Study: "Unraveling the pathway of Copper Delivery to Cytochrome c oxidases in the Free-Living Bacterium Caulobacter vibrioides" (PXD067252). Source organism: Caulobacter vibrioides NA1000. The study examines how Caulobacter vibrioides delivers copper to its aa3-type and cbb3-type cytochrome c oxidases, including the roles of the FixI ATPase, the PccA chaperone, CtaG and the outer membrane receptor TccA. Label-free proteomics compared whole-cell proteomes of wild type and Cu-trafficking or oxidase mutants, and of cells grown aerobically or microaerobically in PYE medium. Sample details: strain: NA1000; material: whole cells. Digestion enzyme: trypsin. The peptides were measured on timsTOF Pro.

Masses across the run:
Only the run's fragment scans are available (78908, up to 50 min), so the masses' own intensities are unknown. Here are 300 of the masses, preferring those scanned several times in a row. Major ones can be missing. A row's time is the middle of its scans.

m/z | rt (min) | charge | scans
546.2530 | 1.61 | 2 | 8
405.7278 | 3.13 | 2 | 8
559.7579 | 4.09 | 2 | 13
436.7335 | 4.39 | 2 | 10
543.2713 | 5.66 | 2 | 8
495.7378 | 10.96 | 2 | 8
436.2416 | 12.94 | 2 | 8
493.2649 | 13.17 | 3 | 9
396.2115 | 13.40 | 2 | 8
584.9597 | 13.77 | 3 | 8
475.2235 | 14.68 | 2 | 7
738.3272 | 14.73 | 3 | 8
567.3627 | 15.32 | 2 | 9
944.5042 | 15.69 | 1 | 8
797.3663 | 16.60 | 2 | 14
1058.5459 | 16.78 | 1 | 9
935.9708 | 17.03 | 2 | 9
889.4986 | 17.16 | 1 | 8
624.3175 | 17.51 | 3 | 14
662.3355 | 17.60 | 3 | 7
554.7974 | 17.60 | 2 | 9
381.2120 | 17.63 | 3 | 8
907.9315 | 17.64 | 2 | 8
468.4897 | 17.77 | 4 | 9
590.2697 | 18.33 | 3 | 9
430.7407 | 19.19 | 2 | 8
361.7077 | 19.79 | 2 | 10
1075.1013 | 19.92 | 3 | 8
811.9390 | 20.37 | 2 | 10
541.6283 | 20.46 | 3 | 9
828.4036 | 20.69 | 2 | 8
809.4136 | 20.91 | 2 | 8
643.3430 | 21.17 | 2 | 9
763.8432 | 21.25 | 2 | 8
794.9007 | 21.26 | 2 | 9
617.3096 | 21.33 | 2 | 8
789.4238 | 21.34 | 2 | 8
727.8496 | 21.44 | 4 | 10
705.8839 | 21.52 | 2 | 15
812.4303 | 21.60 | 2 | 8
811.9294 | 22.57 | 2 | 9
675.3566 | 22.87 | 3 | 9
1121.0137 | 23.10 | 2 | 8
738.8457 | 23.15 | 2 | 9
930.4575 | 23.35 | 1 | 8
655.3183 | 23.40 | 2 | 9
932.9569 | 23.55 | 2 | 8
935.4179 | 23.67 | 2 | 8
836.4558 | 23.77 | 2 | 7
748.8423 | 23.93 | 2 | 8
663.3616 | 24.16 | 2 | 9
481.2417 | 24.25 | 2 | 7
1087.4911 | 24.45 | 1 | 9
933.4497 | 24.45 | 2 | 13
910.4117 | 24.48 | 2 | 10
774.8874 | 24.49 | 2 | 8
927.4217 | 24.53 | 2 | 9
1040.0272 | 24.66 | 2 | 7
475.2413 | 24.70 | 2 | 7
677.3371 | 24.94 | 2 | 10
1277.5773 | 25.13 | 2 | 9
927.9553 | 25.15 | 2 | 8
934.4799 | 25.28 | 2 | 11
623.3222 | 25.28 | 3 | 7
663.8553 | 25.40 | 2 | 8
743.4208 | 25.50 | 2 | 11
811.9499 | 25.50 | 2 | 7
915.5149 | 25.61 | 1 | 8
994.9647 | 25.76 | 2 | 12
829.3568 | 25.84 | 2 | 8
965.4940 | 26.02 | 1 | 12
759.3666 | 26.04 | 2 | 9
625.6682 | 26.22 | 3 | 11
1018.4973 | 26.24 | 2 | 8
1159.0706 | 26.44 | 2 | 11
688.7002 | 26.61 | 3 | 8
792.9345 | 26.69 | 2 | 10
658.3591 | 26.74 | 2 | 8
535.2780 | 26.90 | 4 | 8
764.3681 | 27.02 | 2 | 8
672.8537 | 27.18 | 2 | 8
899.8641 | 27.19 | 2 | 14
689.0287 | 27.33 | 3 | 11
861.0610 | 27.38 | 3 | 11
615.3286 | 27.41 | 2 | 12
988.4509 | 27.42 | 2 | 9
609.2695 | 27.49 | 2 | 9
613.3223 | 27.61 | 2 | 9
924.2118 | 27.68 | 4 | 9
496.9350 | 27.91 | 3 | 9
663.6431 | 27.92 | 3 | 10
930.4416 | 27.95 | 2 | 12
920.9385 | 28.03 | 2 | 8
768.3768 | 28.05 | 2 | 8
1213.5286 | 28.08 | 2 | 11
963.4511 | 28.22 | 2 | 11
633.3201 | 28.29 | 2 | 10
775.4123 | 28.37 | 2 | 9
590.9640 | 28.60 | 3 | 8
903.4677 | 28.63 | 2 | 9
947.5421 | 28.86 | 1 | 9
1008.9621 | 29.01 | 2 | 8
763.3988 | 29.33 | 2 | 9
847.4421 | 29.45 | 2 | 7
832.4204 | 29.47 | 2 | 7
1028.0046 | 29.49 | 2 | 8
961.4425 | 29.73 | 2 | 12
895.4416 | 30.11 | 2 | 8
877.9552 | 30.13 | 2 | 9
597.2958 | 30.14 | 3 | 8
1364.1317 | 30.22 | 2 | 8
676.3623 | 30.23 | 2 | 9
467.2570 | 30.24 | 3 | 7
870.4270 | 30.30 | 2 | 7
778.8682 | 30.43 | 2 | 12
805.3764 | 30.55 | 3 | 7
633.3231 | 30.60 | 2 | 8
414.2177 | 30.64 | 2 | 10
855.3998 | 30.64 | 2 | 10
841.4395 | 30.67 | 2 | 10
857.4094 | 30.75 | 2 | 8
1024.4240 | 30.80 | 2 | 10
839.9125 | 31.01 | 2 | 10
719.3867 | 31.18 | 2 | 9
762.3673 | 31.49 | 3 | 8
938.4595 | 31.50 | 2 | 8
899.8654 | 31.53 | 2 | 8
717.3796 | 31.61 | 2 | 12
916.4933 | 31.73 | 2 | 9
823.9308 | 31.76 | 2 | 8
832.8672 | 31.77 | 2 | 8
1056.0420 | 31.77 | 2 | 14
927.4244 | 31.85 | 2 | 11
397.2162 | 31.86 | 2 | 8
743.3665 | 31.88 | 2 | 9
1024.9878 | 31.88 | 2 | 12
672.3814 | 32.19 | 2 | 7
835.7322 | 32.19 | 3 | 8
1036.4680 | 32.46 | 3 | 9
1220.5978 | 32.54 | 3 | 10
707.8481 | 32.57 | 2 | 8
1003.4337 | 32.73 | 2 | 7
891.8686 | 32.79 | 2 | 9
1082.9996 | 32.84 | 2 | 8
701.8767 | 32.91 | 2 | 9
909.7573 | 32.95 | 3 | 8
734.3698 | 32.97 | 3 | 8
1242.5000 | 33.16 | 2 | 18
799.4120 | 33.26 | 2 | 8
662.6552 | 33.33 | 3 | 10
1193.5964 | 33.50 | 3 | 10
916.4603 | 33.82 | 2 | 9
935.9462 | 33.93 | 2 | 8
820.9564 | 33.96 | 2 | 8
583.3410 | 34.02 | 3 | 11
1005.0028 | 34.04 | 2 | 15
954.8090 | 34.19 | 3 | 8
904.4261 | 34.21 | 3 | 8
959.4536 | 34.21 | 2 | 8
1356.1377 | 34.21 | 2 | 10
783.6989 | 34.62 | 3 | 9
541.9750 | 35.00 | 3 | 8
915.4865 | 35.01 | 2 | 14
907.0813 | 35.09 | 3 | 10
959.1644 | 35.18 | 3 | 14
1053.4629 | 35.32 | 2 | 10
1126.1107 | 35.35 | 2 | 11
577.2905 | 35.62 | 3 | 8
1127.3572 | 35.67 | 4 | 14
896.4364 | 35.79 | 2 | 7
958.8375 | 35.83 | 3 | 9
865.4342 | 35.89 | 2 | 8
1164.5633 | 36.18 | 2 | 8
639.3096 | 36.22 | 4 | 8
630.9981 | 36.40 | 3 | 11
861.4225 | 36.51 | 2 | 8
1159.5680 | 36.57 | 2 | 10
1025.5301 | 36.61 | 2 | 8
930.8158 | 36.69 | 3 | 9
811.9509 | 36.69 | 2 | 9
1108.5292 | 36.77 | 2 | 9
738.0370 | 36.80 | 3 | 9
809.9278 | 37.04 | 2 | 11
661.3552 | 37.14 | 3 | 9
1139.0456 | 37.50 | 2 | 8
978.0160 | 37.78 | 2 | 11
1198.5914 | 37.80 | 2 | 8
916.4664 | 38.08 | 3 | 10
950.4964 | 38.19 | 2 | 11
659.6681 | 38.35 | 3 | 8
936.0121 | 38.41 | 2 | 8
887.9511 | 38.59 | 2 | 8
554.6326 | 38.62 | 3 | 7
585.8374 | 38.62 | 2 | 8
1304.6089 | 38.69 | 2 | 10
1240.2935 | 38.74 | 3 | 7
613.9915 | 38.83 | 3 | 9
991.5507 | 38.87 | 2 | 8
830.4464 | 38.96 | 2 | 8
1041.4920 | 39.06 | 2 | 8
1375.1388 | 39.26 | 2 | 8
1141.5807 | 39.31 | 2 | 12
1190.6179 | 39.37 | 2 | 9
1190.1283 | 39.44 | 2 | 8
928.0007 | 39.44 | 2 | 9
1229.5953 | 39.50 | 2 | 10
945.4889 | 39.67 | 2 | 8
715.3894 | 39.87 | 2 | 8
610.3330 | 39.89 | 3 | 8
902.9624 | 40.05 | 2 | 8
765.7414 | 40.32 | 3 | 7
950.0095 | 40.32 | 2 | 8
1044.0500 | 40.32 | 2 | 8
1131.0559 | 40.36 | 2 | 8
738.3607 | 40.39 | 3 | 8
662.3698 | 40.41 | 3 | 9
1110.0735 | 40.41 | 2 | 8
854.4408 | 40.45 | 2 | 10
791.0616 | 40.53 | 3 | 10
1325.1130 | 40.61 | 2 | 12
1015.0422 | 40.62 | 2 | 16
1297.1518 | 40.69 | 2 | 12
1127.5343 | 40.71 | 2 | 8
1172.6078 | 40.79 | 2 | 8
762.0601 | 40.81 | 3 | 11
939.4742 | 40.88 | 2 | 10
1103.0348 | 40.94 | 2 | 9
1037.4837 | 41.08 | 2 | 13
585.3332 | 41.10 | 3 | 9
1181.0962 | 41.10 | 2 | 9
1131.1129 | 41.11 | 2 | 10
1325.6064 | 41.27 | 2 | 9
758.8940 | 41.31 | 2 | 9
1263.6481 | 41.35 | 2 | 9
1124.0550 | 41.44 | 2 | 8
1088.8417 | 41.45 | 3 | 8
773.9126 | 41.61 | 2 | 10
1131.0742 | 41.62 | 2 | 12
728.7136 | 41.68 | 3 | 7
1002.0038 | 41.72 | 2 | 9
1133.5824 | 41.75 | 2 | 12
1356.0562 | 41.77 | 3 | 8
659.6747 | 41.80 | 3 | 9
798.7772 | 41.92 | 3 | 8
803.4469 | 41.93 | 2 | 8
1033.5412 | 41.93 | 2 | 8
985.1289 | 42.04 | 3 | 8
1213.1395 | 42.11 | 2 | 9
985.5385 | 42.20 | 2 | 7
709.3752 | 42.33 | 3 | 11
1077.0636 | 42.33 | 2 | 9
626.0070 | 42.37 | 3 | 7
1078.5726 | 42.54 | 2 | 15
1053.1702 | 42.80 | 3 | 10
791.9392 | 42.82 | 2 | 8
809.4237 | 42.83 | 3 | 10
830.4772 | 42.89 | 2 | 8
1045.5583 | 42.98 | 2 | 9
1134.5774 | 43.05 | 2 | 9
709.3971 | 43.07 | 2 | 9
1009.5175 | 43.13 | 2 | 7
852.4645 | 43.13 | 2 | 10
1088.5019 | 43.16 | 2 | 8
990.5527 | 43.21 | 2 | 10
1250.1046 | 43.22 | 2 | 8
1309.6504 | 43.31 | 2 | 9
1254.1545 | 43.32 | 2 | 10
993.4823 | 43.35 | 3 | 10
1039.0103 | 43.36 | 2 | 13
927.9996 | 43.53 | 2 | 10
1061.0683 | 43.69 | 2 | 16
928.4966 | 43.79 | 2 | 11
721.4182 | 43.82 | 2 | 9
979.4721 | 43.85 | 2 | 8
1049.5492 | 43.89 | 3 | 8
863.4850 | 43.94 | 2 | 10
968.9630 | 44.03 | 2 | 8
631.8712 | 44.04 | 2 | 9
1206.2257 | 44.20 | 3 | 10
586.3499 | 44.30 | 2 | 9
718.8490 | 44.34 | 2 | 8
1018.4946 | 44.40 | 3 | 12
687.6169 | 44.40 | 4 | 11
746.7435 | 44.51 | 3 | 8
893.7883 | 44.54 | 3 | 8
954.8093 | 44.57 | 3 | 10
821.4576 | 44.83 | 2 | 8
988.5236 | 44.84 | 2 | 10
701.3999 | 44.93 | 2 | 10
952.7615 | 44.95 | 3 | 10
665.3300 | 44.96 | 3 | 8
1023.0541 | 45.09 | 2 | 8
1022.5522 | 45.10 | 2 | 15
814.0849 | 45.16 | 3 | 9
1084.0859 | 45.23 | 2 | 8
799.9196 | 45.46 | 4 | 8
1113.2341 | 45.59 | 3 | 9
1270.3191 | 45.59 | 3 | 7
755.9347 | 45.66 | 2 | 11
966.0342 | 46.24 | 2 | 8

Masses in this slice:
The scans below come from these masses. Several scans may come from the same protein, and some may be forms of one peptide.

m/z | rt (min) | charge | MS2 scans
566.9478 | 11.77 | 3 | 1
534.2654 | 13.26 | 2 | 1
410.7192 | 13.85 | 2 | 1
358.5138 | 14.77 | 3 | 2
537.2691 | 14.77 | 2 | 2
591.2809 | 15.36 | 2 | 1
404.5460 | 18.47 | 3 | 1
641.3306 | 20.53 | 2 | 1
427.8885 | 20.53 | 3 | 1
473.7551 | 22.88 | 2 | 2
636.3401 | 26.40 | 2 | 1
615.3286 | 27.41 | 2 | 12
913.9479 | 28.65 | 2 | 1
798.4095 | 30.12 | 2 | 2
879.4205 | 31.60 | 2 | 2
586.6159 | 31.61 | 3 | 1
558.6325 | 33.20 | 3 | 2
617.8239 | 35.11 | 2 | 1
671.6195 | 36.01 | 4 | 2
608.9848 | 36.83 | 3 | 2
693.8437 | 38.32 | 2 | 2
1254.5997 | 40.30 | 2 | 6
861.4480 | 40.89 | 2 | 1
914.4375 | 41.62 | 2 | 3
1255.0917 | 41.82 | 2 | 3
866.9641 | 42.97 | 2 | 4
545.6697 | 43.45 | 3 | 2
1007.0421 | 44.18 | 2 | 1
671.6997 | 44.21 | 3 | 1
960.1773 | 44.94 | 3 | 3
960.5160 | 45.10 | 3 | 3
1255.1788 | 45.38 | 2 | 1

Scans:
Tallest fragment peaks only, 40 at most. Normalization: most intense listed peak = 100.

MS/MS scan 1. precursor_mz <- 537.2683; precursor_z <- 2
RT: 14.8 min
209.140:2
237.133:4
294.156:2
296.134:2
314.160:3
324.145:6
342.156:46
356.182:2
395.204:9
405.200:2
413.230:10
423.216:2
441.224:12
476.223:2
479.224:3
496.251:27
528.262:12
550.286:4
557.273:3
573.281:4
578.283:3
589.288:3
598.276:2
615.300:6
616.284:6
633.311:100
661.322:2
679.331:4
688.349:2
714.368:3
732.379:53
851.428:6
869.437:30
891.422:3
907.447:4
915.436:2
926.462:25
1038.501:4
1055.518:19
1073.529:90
Proposed sequence: FGHVHTGYR
Estimated confidence: 99%
Next best: none
Source protein: Ribose-5-phosphate isomerase A (rpiA, B8GYT0)
Matched peaks: y3 +GYR at 395.204, y4 +T at 496.251, y5 +H at 633.311, y6 +V at 732.379, y7 +H at 869.437, y8 +G at 926.462, b3 +FGH at 342.156, b4 +V at 441.224, b5 +H at 578.283, b6 +T at 679.331, y4-NH3 at 479.224, y5-H2O at 615.300, y5-NH3 at 616.284, y6-H2O at 714.368, y7-H2O at 851.428, b3-H2O at 324.145, b4-H2O at 423.216, b6-H2O at 661.322, a3 at 314.160, a4 at 413.230, a5 at 550.286, parent-H2O++ at 528.262, parent at 1073.529, internal HV-CO at 209.140, internal HV at 237.133, internal GHV at 294.156, internal HTG at 296.134

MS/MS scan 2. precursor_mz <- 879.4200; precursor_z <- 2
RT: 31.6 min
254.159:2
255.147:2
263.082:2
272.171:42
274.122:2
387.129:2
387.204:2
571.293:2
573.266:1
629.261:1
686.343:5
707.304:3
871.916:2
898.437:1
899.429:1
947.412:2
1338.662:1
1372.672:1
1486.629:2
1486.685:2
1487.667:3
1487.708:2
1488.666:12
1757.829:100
Proposed sequence: LC(cam)ELMGRPDLADDPR
Estimated confidence: 90%
Next best: none
Source protein: CoA-transferase family III protein (CCNA_03677, A0A0H3CE04)
Matched peaks: y2 +PR at 272.171, y3 +D at 387.204, y5 +AD at 573.266, y6 +L at 686.343, y8 +PD at 898.437, b2 +LC(cam) at 274.122, b13 at 1486.685, y2-NH3 at 255.147, y12-NH3 at 1338.662

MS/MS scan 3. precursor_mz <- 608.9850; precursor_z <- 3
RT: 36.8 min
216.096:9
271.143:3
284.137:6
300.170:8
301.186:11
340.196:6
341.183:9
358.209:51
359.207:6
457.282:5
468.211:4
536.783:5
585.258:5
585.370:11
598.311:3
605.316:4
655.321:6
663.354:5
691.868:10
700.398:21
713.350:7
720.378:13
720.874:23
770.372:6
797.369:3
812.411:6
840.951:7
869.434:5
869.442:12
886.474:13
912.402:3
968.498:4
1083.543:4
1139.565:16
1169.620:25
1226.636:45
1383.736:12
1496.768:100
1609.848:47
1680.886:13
Proposed sequence: SGALGGGVGPWWDKVPNK
Estimated confidence: 99%
Next best: none
Source protein: 2,3,4,5-tetrahydropyridine-2,6-dicarboxylate N-succinyltransferase (dapD, Q9ABE7)
Matched peaks: y3 +PNK at 358.209, y4 +V at 457.282, y5 +K at 585.370, y6 +D at 700.398, y7 +W at 886.474, y8++ +W at 536.783, y9 +P at 1169.620, y10 +G at 1226.636, y11++ +V at 663.354, y12++ +G at 691.868, y13++ +G at 720.378, y14 +G at 1496.768, y15 +L at 1609.848, y16 +A at 1680.886, y16++ at 840.951, y17++ +G at 869.442, b3 +SGA at 216.096, y3-H2O at 340.196, y3-NH3 at 341.183, y10-NH3++ at 605.316, internal PWWDKV at 812.411

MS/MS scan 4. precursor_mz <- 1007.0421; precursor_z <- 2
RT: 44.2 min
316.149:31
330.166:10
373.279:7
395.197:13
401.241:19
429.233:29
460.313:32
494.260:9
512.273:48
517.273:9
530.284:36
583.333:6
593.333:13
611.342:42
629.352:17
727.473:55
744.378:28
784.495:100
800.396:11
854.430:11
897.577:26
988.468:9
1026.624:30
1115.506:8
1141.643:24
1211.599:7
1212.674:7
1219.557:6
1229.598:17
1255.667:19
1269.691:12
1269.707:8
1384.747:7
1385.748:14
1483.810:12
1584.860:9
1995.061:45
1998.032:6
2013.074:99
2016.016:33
Proposed sequence: TVDLTVDGADEIGPGLSLIK
Estimated confidence: 99%
Next best: none
Source protein: Ribose-5-phosphate isomerase A (rpiA, B8GYT0)
Matched peaks: y3 +LIK at 373.279, y4 +S at 460.313, y7 +PGL at 727.473, y8 +G at 784.495, y9 +I at 897.577, y10 +E at 1026.624, y11 +D at 1141.643, y12 +A at 1212.674, y13 +G at 1269.707, y14 +D at 1384.747, y15 +V at 1483.810, y16 +T at 1584.860, b3 +TVD at 316.149, b4 +L at 429.233, b5 +T at 530.284, b6 +V at 629.352, b7 +D at 744.378, b12 at 1229.598, b5-H2O at 512.273, b6-H2O at 611.342, b9-H2O at 854.430, b12-H2O at 1211.599, a4 at 401.241, parent at 2013.074, internal DLT at 330.166

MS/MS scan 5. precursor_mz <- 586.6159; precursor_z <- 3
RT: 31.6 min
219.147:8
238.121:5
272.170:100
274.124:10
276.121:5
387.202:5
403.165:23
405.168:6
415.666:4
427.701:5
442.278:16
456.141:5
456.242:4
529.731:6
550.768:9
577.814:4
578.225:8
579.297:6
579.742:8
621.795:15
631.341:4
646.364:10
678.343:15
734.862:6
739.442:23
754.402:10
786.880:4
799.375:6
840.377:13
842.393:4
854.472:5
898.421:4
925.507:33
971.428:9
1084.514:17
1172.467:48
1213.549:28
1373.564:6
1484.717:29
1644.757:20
The same neutral mass as scan 2, in a different charge state and at about the same time. Shared peaks include that scan's b2, y2, y3 and y8.
Proposed sequence: LC(cam)ELMGRPDLADDPR
Estimated confidence: 99%
Next best: none
Source protein: CoA-transferase family III protein (CCNA_03677, A0A0H3CE04)
Matched peaks: y2 +PR at 272.170, y3 +D at 387.202, y8 at 898.421, y11++ +MGR at 621.795, y12++ +L at 678.343, y13 +E at 1484.717, y14 +C(cam) at 1644.757, b2 +LC(cam) at 274.124, b3 +E at 403.165, b7-H2O at 842.393

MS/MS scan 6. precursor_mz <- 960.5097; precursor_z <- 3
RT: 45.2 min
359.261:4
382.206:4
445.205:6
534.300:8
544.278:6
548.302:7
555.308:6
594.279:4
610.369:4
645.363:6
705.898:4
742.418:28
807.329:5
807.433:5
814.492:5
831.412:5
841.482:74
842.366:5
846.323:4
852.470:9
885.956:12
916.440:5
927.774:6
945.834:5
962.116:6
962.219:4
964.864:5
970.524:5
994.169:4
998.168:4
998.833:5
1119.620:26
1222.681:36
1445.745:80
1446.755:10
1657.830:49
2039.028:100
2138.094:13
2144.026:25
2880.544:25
Proposed sequence: VPPYSVVVPGNLPDPN(deam)GGPGLYC(cam)AVIVK
Estimated confidence: 85%
Next best: none
Source protein: 2,3,4,5-tetrahydropyridine-2,6-dicarboxylate N-succinyltransferase (dapD, Q9ABE7)
Matched peaks: y3 +IVK at 359.261, y7 at 852.470, y10 +PGL at 1119.620, y14 at 1445.745, y16 +PD at 1657.830, y17++ +L at 885.956, y20 +PGN at 2039.028, y21 +V at 2138.094, b5 at 544.278, b7 +VV at 742.418, b8 +V at 841.482, b12 at 1222.681, internal PGNL at 382.206, internal PPYS at 445.205, internal PYSVVV at 645.363, y14 M+1 at 1446.755

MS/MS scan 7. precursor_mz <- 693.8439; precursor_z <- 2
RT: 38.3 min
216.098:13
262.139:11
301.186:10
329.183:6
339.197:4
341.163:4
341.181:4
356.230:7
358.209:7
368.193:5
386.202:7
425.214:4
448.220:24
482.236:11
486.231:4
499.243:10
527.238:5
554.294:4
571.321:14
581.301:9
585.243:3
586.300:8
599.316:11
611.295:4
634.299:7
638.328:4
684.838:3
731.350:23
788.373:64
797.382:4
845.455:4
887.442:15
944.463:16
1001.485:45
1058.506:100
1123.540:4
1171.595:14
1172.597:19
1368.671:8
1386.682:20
Relative to scan 3, this peptide measures about 438.26 Da lighter. Shared peaks include that scan's b3. Shifted by that mass: scan 3's y6 to 262.139 (y2 here), y7 to 448.220 (y3 here), y9 to 731.350 (y5 here), y10 to 788.373 (y6 here), y14 to 1058.506 (y10 here).
Proposed sequence: SGALGGGVGPWWDK
Estimated confidence: 99%
Next best: none
Source protein: 2,3,4,5-tetrahydropyridine-2,6-dicarboxylate N-succinyltransferase (dapD, Q9ABE7)
Matched peaks: y2 +DK at 262.139, y3 +W at 448.220, y4 +W at 634.299, y5 +P at 731.350, y6 +G at 788.373, y7 +V at 887.442, y8 +G at 944.463, y9 +G at 1001.485, y10 +G at 1058.506, y11 +L at 1171.595, y11++ at 586.300, b3 +SGA at 216.098, b4 +L at 329.183, b5 +G at 386.202, b8 +GGV at 599.316, b5-H2O at 368.193, b6-H2O at 425.214, b7-H2O at 482.236, b8-H2O at 581.301, b9-H2O at 638.328, a4 at 301.186, a5 at 358.209, a8 at 571.321, parent-H2O++ at 684.838, parent at 1386.682, internal GPW at 341.163, internal GPWW at 527.238, internal PWWD at 585.243, y11 M+1 at 1172.597

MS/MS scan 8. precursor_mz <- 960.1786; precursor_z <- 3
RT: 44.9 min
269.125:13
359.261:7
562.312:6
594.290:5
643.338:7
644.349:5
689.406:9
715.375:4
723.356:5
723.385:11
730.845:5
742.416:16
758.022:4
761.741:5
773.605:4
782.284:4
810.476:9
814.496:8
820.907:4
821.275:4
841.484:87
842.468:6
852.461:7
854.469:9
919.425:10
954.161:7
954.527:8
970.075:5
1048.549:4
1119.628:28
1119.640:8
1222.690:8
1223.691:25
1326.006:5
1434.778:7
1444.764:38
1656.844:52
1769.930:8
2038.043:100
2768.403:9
Relative to scan 6, this peptide measures about 0.99 Da lighter. Shared peaks include that scan's b7, b8, b12, y3, y7 and y10. Shifted by that mass: that scan's y14 to 1444.764, y16 to 1656.844, y20 to 2038.043.
Proposed sequence: VPPYSVVVPGNLPDPNGGPGLYC(cam)AVIVK
Estimated confidence: 90%
Next best: none
Source protein: 2,3,4,5-tetrahydropyridine-2,6-dicarboxylate N-succinyltransferase (dapD, Q9ABE7)
Matched peaks: y3 +IVK at 359.261, y6 +C(cam)AV at 689.406, y7 +Y at 852.461, y10 +PGL at 1119.628, y14 at 1444.764, y16 +PD at 1656.844, y17 +L at 1769.930, y20 +PGN at 2038.043, b6 at 643.338, b7 +V at 742.416, b8 +V at 841.484, b12 at 1222.690, b14 +PD at 1434.778, parent-H2O+++ at 954.161, internal PGN at 269.125, internal PGNLPD at 594.290

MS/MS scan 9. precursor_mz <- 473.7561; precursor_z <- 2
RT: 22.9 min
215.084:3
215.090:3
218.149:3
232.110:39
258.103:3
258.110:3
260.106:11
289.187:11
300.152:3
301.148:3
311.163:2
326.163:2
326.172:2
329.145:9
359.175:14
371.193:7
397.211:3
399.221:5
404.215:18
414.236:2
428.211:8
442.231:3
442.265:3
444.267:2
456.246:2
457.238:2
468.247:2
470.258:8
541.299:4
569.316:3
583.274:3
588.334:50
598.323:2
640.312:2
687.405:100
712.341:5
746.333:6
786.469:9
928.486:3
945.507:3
Proposed sequence: C(cam)VVIADAAK
Estimated confidence: 99%
Next best: none
Source protein: Ribose-5-phosphate isomerase A (rpiA, B8GYT0)
Matched peaks: y2 +AK at 218.149, y3 +A at 289.187, y4 +D at 404.215, y6 +IA at 588.334, y7 +V at 687.405, y8 +V at 786.469, b2 +C(cam)V at 260.106, b3 +V at 359.175, y5-H2O at 457.238, b6-H2O at 640.312, a2 at 232.110, internal ADA at 258.110, internal IAD at 300.152, internal ADAA at 329.145, internal IADA at 371.193, internal VIAD at 399.221

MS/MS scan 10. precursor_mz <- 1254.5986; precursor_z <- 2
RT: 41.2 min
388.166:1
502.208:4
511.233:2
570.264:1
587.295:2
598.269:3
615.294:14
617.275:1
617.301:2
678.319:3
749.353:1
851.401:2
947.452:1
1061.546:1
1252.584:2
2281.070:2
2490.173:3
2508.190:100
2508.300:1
Proposed sequence: NLC(cam)NIPC(cam)SALLSSDITASVNC(cam)AK
Estimated confidence: 90%
Next best: none
Source protein: Lysozyme C (LYZ, P00698, Gallus gallus), a common contaminant
Matched peaks: y6 at 678.319, y7 +A at 749.353, y12 at 1252.584, y18++ at 947.452, y21 +C(cam)NI at 2281.070, b3 +NLC(cam) at 388.166, b4 +N at 502.208, b5 +I at 615.294, b5-NH3 at 598.269, a5 at 587.295, parent at 2508.190

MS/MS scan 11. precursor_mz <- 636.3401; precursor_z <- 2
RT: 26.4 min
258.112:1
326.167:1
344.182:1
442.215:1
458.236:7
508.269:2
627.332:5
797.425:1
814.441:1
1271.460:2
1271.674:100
Proposed sequence: (ac)-TLSGGLSRPGER
Estimated confidence: 90%
Next best: none
Source protein: Peptidoglycan glycosyltransferase MrdB (rodA, A0A0H3C9W3)
Matched peaks: y4 at 458.236, y10++ at 508.269, b3 +(ac)-TLS at 344.182, b8 at 814.441, b3-H2O at 326.167, b8-NH3 at 797.425, parent-H2O++ at 627.332, parent at 1271.674

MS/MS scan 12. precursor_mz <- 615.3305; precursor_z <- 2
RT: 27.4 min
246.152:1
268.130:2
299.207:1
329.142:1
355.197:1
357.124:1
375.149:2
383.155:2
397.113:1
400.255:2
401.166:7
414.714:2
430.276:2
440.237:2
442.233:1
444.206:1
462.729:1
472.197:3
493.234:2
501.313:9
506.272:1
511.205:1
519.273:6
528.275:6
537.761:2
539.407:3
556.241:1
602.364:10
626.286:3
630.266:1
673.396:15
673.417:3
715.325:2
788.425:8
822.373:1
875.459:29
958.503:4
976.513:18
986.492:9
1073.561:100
Proposed sequence: GVPTSDATAALAR
Estimated confidence: 99%
Next best: none
Source protein: Ribose-5-phosphate isomerase A (rpiA, B8GYT0)
Matched peaks: y2 +AR at 246.152, y4 +AL at 430.276, y5 +A at 501.313, y6 +T at 602.364, y7 +A at 673.396, y8 +D at 788.425, y9 +S at 875.459, y10 +T at 976.513, y11 +P at 1073.561, b4 at 355.197, b5 +S at 442.233, y10-H2O at 958.503, y11-H2O++ at 528.275, internal TSDA at 375.149, internal PTSD at 401.166

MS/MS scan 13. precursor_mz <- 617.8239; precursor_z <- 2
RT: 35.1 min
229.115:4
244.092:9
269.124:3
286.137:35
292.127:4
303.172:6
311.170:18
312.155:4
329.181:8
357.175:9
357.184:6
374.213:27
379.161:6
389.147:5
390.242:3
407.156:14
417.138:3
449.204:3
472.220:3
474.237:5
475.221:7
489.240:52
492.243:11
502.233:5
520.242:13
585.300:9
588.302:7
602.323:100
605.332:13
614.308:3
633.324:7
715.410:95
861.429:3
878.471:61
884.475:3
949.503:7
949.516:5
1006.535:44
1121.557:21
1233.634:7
Proposed sequence: LDGAYLLDAQR
Estimated confidence: 99%
Next best: none
Source protein: FeS assembly protein SufD (sufD, A0A0H3C7S9)
Matched peaks: y2 +QR at 303.172, y3 +A at 374.213, y4 +D at 489.240, y5 +L at 602.323, y6 +L at 715.410, y7 +Y at 878.471, y8 +A at 949.516, y9 +G at 1006.535, y10 +D at 1121.557, b2 +LD at 229.115, b3 +G at 286.137, b4 +A at 357.175, b5 +Y at 520.242, b6 +L at 633.324, b8 +LD at 861.429, y3-NH3 at 357.184, y4-NH3 at 472.220, y5-NH3 at 585.300, b5-H2O at 502.233, a4 at 329.181, a5 at 492.243, a6 at 605.332, internal DGA at 244.092, internal GAY at 292.127, internal DGAY at 407.156

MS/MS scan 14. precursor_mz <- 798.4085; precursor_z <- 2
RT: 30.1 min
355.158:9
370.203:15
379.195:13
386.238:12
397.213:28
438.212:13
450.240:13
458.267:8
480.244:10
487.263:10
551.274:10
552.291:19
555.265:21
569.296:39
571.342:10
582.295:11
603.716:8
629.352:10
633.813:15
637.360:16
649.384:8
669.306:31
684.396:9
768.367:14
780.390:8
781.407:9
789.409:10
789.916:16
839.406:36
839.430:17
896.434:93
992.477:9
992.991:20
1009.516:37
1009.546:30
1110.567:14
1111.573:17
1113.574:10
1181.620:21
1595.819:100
Proposed sequence: EALTATLGAVNDAHGR
Estimated confidence: 99%
Next best: none
Source protein: D-xylose 1-dehydrogenase (CCNA_01885, A0A0H3CAJ4)
Matched peaks: y5 at 555.265, y6 +N at 669.306, y7 +V at 768.367, y8 +A at 839.406, y9 +G at 896.434, y10 +L at 1009.516, y11 +T at 1110.567, y12 +A at 1181.620, y10-NH3 at 992.477, y12-H2O++ at 582.295, b4-H2O at 397.213, b6-H2O at 569.296, parent-H2O++ at 789.409, parent at 1595.819, parent-H2O++ M+1 at 789.916, y11 M+1 at 1111.573

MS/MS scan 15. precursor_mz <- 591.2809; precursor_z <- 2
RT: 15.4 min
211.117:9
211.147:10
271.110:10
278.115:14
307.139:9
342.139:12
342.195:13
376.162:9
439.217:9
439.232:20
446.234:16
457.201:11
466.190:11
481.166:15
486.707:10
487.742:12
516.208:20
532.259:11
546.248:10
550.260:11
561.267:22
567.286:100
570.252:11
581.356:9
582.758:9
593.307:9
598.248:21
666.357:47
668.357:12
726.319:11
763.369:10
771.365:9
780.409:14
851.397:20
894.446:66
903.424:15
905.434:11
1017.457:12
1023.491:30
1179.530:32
Proposed sequence: SAENNVQYTR
Estimated confidence: 99%
Next best: none
Source protein: Acylamino-acid-releasing enzyme (CCNA_03355, A0A0H3CC42)
Matched peaks: y3 +YTR at 439.232, y4 +Q at 567.286, y5 +V at 666.357, y6 +N at 780.409, y7 +N at 894.446, y8 +E at 1023.491, b5 at 516.208, y4-NH3 at 550.260, y6-NH3 at 763.369, y7-NH3++ at 439.217, b6-NH3 at 598.248

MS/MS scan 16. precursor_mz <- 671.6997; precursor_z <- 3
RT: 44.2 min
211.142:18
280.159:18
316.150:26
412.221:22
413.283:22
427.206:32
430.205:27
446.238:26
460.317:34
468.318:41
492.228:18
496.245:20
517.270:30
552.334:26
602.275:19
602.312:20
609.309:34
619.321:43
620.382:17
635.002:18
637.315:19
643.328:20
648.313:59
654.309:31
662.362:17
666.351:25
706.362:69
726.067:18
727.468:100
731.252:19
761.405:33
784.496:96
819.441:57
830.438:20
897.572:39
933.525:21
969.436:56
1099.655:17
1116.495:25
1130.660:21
The same neutral mass as scan 4, in a different charge state and at about the same time. The peaks in common include scan 4's b3, y4, y7, y8 and y9.
Proposed sequence: TVDLTVDGADEIGPGLSLIK
Estimated confidence: 90%
Next best: none
Source protein: Ribose-5-phosphate isomerase A (rpiA, B8GYT0)
Matched peaks: y4 at 460.317, y7 +PGL at 727.468, y8 +G at 784.496, y9 +I at 897.572, b3 +TVD at 316.150, b11 at 1116.495, b10-H2O at 969.436

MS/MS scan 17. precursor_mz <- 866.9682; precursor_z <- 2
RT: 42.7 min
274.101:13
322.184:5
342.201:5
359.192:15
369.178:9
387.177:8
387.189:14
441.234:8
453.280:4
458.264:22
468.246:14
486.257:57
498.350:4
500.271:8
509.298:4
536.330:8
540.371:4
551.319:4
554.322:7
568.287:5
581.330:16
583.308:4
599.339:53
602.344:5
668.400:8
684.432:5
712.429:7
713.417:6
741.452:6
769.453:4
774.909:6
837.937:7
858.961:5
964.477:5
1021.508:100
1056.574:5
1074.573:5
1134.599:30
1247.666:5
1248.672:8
Proposed sequence: SGELVLIGANQDTLFR
Estimated confidence: 99%
Next best: none
Source protein: CoA-transferase family III protein (CCNA_03677, A0A0H3CE04)
Matched peaks: y2 +FR at 322.184, y4 +TL at 536.330, y8 at 964.477, y9 +G at 1021.508, y10 +I at 1134.599, y11 +L at 1247.666, b3 +SGE at 274.101, b4 +L at 387.189, b5 +V at 486.257, b6 +L at 599.339, b7 +I at 712.429, b8 +G at 769.453, b4-H2O at 369.178, b5-H2O at 468.246, b6-H2O at 581.330, a4 at 359.192, a5 at 458.264, a7 at 684.432, a8 at 741.452, internal ELV at 342.201

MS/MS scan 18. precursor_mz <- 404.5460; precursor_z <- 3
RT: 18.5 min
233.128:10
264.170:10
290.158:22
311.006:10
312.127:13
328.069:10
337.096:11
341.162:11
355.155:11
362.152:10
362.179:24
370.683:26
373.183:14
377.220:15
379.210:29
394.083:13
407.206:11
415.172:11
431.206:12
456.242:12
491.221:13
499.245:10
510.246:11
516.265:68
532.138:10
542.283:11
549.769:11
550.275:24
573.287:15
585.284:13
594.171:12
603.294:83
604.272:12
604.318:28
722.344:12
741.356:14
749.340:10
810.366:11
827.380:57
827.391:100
Proposed sequence: IASISHSHFGR
Estimated confidence: 99%
Next best: none
Source protein: Peptidoglycan glycosyltransferase MrdB (rodA, A0A0H3C9W3)
Matched peaks: y3 +FGR at 379.210, y4 +H at 516.265, y5 +S at 603.294, y6++ +H at 370.683, y7 +S at 827.391, y10++ +ASI at 549.769, y3-NH3 at 362.179, y4-NH3 at 499.245, y5-H2O at 585.284, y6-H2O at 722.344, y7-NH3 at 810.366, internal SHS at 312.127

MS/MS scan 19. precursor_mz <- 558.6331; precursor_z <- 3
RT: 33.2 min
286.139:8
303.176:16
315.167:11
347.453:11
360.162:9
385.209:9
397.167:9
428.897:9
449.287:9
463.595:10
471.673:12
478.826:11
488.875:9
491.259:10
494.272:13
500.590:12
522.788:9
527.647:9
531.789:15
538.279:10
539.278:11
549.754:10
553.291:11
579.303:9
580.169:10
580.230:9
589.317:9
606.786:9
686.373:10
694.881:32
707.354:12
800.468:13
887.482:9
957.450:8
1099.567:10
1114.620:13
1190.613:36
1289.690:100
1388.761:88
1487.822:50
Proposed sequence: ADVVVENFRPGTLEK
Estimated confidence: 90%
Next best: none
Source protein: CoA-transferase family III protein (CCNA_03677, A0A0H3CE04)
Matched peaks: y7 at 800.468, y10 +ENF at 1190.613, y11 +V at 1289.690, y12 +V at 1388.761, y12++ at 694.881, y13 +V at 1487.822, b3 +ADV at 286.139, b4 +V at 385.209, y12-NH3++ at 686.373

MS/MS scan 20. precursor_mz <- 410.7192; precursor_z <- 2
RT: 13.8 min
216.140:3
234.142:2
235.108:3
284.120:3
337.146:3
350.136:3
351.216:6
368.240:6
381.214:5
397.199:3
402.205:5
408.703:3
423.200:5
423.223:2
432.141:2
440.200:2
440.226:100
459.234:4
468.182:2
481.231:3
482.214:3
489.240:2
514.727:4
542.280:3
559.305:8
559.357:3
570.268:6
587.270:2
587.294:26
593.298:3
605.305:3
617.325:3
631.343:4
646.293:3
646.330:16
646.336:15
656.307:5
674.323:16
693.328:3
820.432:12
Proposed sequence: RAPDFSK
Estimated confidence: 95%
Next best: none
Source protein: Enoyl-CoA hydratase (CCNA_00401, A0A0H3C585)
Matched peaks: y2 +SK at 234.142, y3 +F at 381.214, y5 +PD at 593.298, b4 at 440.226, b5 +F at 587.294, b6 +S at 674.323, y6-H2O at 646.330, b4-NH3 at 423.200, b5-NH3 at 570.268, b6-H2O at 656.307, parent-NH3++ at 402.205, parent at 820.432, internal FS at 235.108, internal DFS at 350.136

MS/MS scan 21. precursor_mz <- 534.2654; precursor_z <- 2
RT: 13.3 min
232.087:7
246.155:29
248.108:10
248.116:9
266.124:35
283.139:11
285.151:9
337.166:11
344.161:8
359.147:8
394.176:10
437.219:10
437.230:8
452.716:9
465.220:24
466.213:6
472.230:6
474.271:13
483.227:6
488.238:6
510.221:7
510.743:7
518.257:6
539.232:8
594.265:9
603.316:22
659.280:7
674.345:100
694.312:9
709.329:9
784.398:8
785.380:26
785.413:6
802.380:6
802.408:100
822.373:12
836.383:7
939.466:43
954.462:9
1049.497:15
Proposed sequence: GAHQAELDAR
Estimated confidence: 99%
Next best: none
Source protein: CoA-transferase family III protein (CCNA_03677, A0A0H3CE04)
Matched peaks: y2 +AR at 246.155, y4 +LD at 474.271, y5 +E at 603.316, y6 +A at 674.345, y7 +Q at 802.408, y8 +H at 939.466, b3 +GAH at 266.124, b4 +Q at 394.176, b5 +A at 465.220, b6 +E at 594.265, b8 +LD at 822.373, y3-NH3 at 344.161, y7-H2O at 784.398, y7-NH3 at 785.380, b3-H2O at 248.116

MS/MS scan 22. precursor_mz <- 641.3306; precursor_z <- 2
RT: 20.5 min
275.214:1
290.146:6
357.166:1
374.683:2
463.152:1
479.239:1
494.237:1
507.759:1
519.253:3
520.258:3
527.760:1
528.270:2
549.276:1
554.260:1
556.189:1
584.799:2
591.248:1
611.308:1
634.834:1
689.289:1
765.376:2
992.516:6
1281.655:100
Proposed sequence: LNPPLRGEDDR
Estimated confidence: 99%
Next best: none
Source protein: Dihydroorotase (CCNA_02526, A0A0H3CAV9)
Matched peaks: y2 +DR at 290.146, y5 +GED at 591.248, y8++ +PLR at 479.239, y9++ +P at 527.760, y10++ +N at 584.799, b9 at 992.516, y9-NH3++ at 519.253, parent at 1281.655

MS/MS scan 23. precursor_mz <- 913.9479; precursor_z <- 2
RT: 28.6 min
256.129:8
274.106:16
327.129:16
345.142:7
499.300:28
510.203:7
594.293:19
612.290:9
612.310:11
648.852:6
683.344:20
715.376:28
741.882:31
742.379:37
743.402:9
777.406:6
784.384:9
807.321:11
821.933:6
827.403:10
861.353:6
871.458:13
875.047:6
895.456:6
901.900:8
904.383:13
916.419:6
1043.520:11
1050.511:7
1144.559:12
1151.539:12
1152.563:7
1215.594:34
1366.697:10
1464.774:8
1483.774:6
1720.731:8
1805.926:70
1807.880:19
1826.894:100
Proposed sequence: GESAPAVATGDGVSEPLNR
Estimated confidence: 90%
Next best: none
Source protein: Outer membrane protein A (CCNA_02938, A0A0H3CBU1)
Matched peaks: y4 at 499.300, y6 +SE at 715.376, y8 +GV at 871.458, y10 +GD at 1043.520, y11 +T at 1144.559, y12 +A at 1215.594, y15++ +PAV at 741.882, y16++ +A at 777.406, b3 +GES at 274.106, b4 +A at 345.142, b7 +PAV at 612.290, b8 +A at 683.344, b9 +T at 784.384, b4-H2O at 327.129, b7-H2O at 594.293, parent at 1826.894, internal SAP at 256.129, y15++ M+1 at 742.379

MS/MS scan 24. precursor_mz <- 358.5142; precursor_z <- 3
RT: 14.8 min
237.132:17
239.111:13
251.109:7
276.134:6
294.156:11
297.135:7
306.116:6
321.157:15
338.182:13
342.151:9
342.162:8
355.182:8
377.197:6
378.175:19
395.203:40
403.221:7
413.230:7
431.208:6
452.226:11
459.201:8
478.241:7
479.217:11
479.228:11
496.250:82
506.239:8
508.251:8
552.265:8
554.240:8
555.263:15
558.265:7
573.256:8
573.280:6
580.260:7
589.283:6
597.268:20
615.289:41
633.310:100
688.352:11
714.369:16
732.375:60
The same neutral mass as scan 1, in a different charge state and at about the same time. Recurring here: scan 1's b3, y3, y4, y5 and y6.
Proposed sequence: FGHVHTGYR
Estimated confidence: 99%
Next best: none
Source protein: Ribose-5-phosphate isomerase A (rpiA, B8GYT0)
Matched peaks: y2 +YR at 338.182, y3 +G at 395.203, y4 +T at 496.250, y5 +H at 633.310, y6 +V at 732.375, b3 +FGH at 342.151, y2-NH3 at 321.157, y3-NH3 at 378.175, y4-H2O at 478.241, y4-NH3 at 479.228, y6-H2O at 714.369, internal HV at 237.132, internal GHV at 294.156, internal HTGY at 459.201

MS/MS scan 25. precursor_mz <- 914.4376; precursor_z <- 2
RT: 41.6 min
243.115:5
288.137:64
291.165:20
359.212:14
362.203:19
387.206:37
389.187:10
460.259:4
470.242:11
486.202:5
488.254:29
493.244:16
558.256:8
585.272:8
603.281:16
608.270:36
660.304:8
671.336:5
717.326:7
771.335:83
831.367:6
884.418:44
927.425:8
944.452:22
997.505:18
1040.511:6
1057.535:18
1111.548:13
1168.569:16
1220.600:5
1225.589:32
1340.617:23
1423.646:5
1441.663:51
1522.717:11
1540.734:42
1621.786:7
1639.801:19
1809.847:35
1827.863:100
Proposed sequence: GMVVTDGGNLIYDMASGK
Estimated confidence: 99%
Next best: none
Source protein: Ribose-5-phosphate isomerase A (rpiA, B8GYT0)
Matched peaks: y3 +SGK at 291.165, y4 +A at 362.203, y5 +M at 493.244, y6 +D at 608.270, y7 +Y at 771.335, y8 +I at 884.418, y9 +L at 997.505, y10 +N at 1111.548, y11 +G at 1168.569, y12 +G at 1225.589, y13 +D at 1340.617, y14 +T at 1441.663, y15 +V at 1540.734, y16 +V at 1639.801, b3 +GMV at 288.137, b4 +V at 387.206, b5 +T at 488.254, b6 +D at 603.281, b7 +G at 660.304, b8 +G at 717.326, b9 +N at 831.367, b10 +L at 944.452, b11 +I at 1057.535, b12 +Y at 1220.600, y14-H2O at 1423.646, y15-H2O at 1522.717, y16-H2O at 1621.786, b5-H2O at 470.242, b6-H2O at 585.272, b10-NH3 at 927.425, b11-NH3 at 1040.511, a4 at 359.212, a5 at 460.259, parent at 1827.863

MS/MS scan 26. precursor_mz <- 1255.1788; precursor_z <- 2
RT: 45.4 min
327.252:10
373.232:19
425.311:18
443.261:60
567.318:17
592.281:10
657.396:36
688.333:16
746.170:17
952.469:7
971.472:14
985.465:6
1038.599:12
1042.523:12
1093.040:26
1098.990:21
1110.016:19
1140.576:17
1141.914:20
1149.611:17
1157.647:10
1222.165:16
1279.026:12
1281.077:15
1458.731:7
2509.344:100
Proposed sequence: IVLVDDDAEAVNVVTAEVTLAPGAK
Estimated confidence: 60%
Next best: none
Source protein: FeS assembly protein SufD (sufD, A0A0H3C7S9), if the peptide is right
Matched peaks: y5 at 443.261, y7 +TL at 657.396, b4 at 425.311, b11 at 1140.576, b9-H2O at 952.469, parent at 2509.344

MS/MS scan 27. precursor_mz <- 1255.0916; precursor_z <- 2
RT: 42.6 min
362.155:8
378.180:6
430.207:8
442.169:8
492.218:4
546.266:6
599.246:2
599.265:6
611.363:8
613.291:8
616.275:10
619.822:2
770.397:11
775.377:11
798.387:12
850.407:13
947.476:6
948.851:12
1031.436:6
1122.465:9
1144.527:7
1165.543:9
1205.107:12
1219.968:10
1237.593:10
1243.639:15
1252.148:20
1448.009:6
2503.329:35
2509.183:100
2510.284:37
Proposed sequence: NLC(cam)N(deam)IPC(cam)SALLSSDITASVNC(cam)AK
Estimated confidence: 45%
Next best: N(deam)LC(cam)NIPC(cam)SALLSSDITASVNC(cam)AK [40%]
The doubt is over which residue is modified.
Source protein: Lysozyme C (LYZ, P00698, Gallus gallus), a common contaminant
Matched peaks, assuming the first: y3 +C(cam)AK at 378.180, y4 +N at 492.218, y8 at 850.407, y11 +SDI at 1165.543, b5 at 616.275, b9 at 1031.436, b10 +L at 1144.527, b5-NH3 at 599.246, parent at 2509.183

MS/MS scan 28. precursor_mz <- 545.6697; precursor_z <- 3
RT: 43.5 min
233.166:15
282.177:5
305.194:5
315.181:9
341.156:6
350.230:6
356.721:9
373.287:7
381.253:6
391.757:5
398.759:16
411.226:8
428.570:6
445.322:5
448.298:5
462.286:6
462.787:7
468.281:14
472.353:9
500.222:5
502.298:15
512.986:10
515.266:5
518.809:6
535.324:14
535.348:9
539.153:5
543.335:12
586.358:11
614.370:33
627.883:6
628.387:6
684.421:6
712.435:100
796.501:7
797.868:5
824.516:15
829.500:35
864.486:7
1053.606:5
Proposed sequence: VPALGKFPLPIEVVR
Estimated confidence: 90%
Next best: none
Source protein: Ribose-5-phosphate isomerase A (rpiA, B8GYT0)
Matched peaks: y4 at 502.298, y6 +PI at 712.435, y6++ at 356.721, y9++ +FPL at 535.324, y11++ +GK at 627.883, y12++ +L at 684.421, b4 at 381.253, b9++ at 462.286, internal PALGKF at 614.370, b9++ M+1 at 462.787, y11++ M+1 at 628.387

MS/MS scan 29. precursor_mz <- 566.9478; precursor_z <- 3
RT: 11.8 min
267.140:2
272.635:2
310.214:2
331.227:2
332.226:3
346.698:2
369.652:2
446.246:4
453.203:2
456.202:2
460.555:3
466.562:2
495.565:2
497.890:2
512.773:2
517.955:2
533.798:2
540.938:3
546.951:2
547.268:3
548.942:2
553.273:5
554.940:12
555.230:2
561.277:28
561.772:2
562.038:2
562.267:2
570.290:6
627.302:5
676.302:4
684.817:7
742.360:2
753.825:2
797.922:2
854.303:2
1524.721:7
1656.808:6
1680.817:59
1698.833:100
Proposed sequence: unknown

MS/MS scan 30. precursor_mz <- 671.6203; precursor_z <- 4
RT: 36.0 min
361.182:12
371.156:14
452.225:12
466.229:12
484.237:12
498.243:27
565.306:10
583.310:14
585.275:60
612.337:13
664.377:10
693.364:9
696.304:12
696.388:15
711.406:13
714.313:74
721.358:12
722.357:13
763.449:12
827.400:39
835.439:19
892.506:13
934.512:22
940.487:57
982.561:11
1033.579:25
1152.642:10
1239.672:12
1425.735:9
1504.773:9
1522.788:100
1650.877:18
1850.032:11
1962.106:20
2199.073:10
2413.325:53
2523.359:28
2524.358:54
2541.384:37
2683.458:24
Proposed sequence: AAQGASHVIVVKPGESLVLLESHEGR
Estimated confidence: 99%
Next best: none
Source protein: FeS assembly protein SufD (sufD, A0A0H3C7S9)
Matched peaks: y3 +EGR at 361.182, y4 +H at 498.243, y5 +S at 585.275, y6 +E at 714.313, y7 +L at 827.400, y8 +L at 940.487, y10 +LV at 1152.642, y11 +S at 1239.672, y13 +GE at 1425.735, y14 +P at 1522.788, y15 +K at 1650.877, y18 +IVV at 1962.106, y23 at 2413.325, y24 +Q at 2541.384, b8 at 722.357, b9 +I at 835.439, b10 +V at 934.512, b11 +V at 1033.579, y6-H2O at 696.304, y14-H2O at 1504.773, y24-H2O at 2523.359, y24-NH3 at 2524.358, parent at 2683.458, internal PGES at 371.156, internal PGESL at 484.237, internal PGESLV at 583.310

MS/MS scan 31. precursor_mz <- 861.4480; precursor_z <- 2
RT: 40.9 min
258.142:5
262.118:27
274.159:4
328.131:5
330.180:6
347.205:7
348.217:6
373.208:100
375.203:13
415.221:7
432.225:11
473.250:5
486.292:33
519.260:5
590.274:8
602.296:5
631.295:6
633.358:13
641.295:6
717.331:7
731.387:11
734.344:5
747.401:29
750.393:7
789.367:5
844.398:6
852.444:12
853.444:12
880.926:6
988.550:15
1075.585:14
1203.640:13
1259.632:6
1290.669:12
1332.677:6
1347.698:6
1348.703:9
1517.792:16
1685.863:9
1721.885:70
Proposed sequence: GFGLGSQSQLNFLPEK
Estimated confidence: 99%
Next best: none
Source protein: Peptidoglycan glycosyltransferase MrdB (rodA, A0A0H3C9W3)
Matched peaks: y3 +PEK at 373.208, y4 +L at 486.292, y5 +F at 633.358, y6 +N at 747.401, y8 +QL at 988.550, y9 +S at 1075.585, y10 +Q at 1203.640, y11 +S at 1290.669, y12 +G at 1347.698, y14 +GL at 1517.792, b3 +GFG at 262.118, b4 +L at 375.203, b5 +G at 432.225, b6 +S at 519.260, b8 +QS at 734.344, y2-H2O at 258.142, y14-H2O++ at 750.393, b8-NH3 at 717.331, b9-H2O at 844.398, b13-NH3 at 1332.677, a4 at 347.205, parent-H2O++ at 852.444, parent at 1721.885, y12 M+1 at 1348.703

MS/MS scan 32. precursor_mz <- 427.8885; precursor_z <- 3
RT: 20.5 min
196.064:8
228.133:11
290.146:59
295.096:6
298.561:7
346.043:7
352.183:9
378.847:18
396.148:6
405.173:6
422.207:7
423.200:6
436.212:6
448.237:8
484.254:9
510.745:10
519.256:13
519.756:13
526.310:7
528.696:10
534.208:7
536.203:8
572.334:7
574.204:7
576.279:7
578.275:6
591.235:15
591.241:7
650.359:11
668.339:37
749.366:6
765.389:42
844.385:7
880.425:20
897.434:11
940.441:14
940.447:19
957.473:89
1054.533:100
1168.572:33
Proposed sequence: LNPPLRGEDDR
Estimated confidence: 99%
Next best: none
Source protein: Dihydroorotase (CCNA_02526, A0A0H3CAV9)
Matched peaks: y2 +DR at 290.146, y3 +D at 405.173, y4 +E at 534.208, y5 +G at 591.235, y8 +PLR at 957.473, y9 +P at 1054.533, y9+++ at 352.183, y10 +N at 1168.572, b2 +LN at 228.133, y5-NH3 at 574.204, y8-NH3 at 940.447, y9-NH3++ at 519.256, y10-NH3++ at 576.279, parent-NH3+++ at 422.207, internal PPLRGE at 650.359, internal PLRGED at 668.339, y9-NH3++ M+1 at 519.756

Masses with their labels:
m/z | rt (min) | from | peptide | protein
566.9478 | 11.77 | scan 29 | no label | -
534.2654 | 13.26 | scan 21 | GAHQAELDAR | CoA-transferase family III protein (A0A0H3CE04)
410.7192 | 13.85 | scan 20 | RAPDFSK | Enoyl-CoA hydratase (A0A0H3C585)
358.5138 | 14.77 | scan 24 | FGHVHTGYR | rpiA
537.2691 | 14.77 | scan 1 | FGHVHTGYR | rpiA
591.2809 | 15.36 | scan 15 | SAENNVQYTR | Acylamino-acid-releasing enzyme (A0A0H3CC42)
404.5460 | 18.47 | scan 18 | IASISHSHFGR | rodA
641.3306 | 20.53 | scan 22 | LNPPLRGEDDR | Dihydroorotase (A0A0H3CAV9)
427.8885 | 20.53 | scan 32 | LNPPLRGEDDR | Dihydroorotase (A0A0H3CAV9)
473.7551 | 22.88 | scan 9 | C(cam)VVIADAAK | rpiA
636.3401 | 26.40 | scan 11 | (ac)-TLSGGLSRPGER | rodA
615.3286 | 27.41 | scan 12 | GVPTSDATAALAR | rpiA
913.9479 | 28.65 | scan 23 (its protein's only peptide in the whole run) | GESAPAVATGDGVSEPLNR | Outer membrane protein A (A0A0H3CBU1) (rests on one peptide)
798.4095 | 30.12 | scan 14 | EALTATLGAVNDAHGR | D-xylose 1-dehydrogenase (A0A0H3CAJ4)
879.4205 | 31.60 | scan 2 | LC(cam)ELMGRPDLADDPR | CoA-transferase family III protein (A0A0H3CE04)
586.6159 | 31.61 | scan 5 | LC(cam)ELMGRPDLADDPR | CoA-transferase family III protein (A0A0H3CE04)
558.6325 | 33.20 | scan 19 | ADVVVENFRPGTLEK | CoA-transferase family III protein (A0A0H3CE04)
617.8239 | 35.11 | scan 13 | LDGAYLLDAQR | sufD
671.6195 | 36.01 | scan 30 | AAQGASHVIVVKPGESLVLLESHEGR | sufD
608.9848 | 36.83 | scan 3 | SGALGGGVGPWWDKVPNK | dapD
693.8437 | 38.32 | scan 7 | SGALGGGVGPWWDK | dapD
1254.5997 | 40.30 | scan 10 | NLC(cam)NIPC(cam)SALLSSDITASVNC(cam)AK | LYZ of Gallus gallus, a contaminant
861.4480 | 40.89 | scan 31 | GFGLGSQSQLNFLPEK | rodA
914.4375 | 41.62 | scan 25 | GMVVTDGGNLIYDMASGK | rpiA
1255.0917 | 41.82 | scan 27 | NLC(cam)N(deam)IPC(cam)SALLSSDITASVNC(cam)AK (site uncertain) | LYZ of Gallus gallus, a contaminant
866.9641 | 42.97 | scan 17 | SGELVLIGANQDTLFR | CoA-transferase family III protein (A0A0H3CE04)
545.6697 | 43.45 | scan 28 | VPALGKFPLPIEVVR | rpiA
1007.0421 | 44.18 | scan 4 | TVDLTVDGADEIGPGLSLIK | rpiA
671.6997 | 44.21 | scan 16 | TVDLTVDGADEIGPGLSLIK | rpiA
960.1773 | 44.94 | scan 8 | VPPYSVVVPGNLPDPNGGPGLYC(cam)AVIVK | dapD
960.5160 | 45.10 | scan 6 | VPPYSVVVPGNLPDPN(deam)GGPGLYC(cam)AVIVK | dapD
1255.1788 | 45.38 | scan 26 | IVLVDDDAEAVNVVTAEVTLAPGAK (uncertain) | sufD, if the peptide is right

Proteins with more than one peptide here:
- Scans 1, 4, 9, 12, 16, 24, 25 and 28: 6 peptides of Ribose-5-phosphate isomerase A (rpiA, B8GYT0). These scans cover residues 49-61, 75-94, 113-121, 123-146 and 167-184 of its 227 residues.
- Scans 2, 5, 17, 19 and 21: 4 peptides of CoA-transferase family III protein (CCNA_03677, A0A0H3CE04). These scans cover residues 95-109, 247-262, 264-278 and 286-295 of its 403 residues.
- Scans 3, 6, 7 and 8: 3 peptides of 2,3,4,5-tetrahydropyridine-2,6-dicarboxylate N-succinyltransferase (dapD, Q9ABE7). These scans cover residues 76-93 and 231-258 of its 276 residues.
- Scans 11, 18 and 31: 3 peptides of Peptidoglycan glycosyltransferase MrdB (rodA, A0A0H3C9W3). These scans cover residues 2-13, 254-269 and 304-314 of its 385 residues.
- Scans 13 and 30: 2 peptides of FeS assembly protein SufD (sufD, A0A0H3C7S9). These scans cover residues 88-113 and 190-200 of its 342 residues. Scan 26 may belong here too.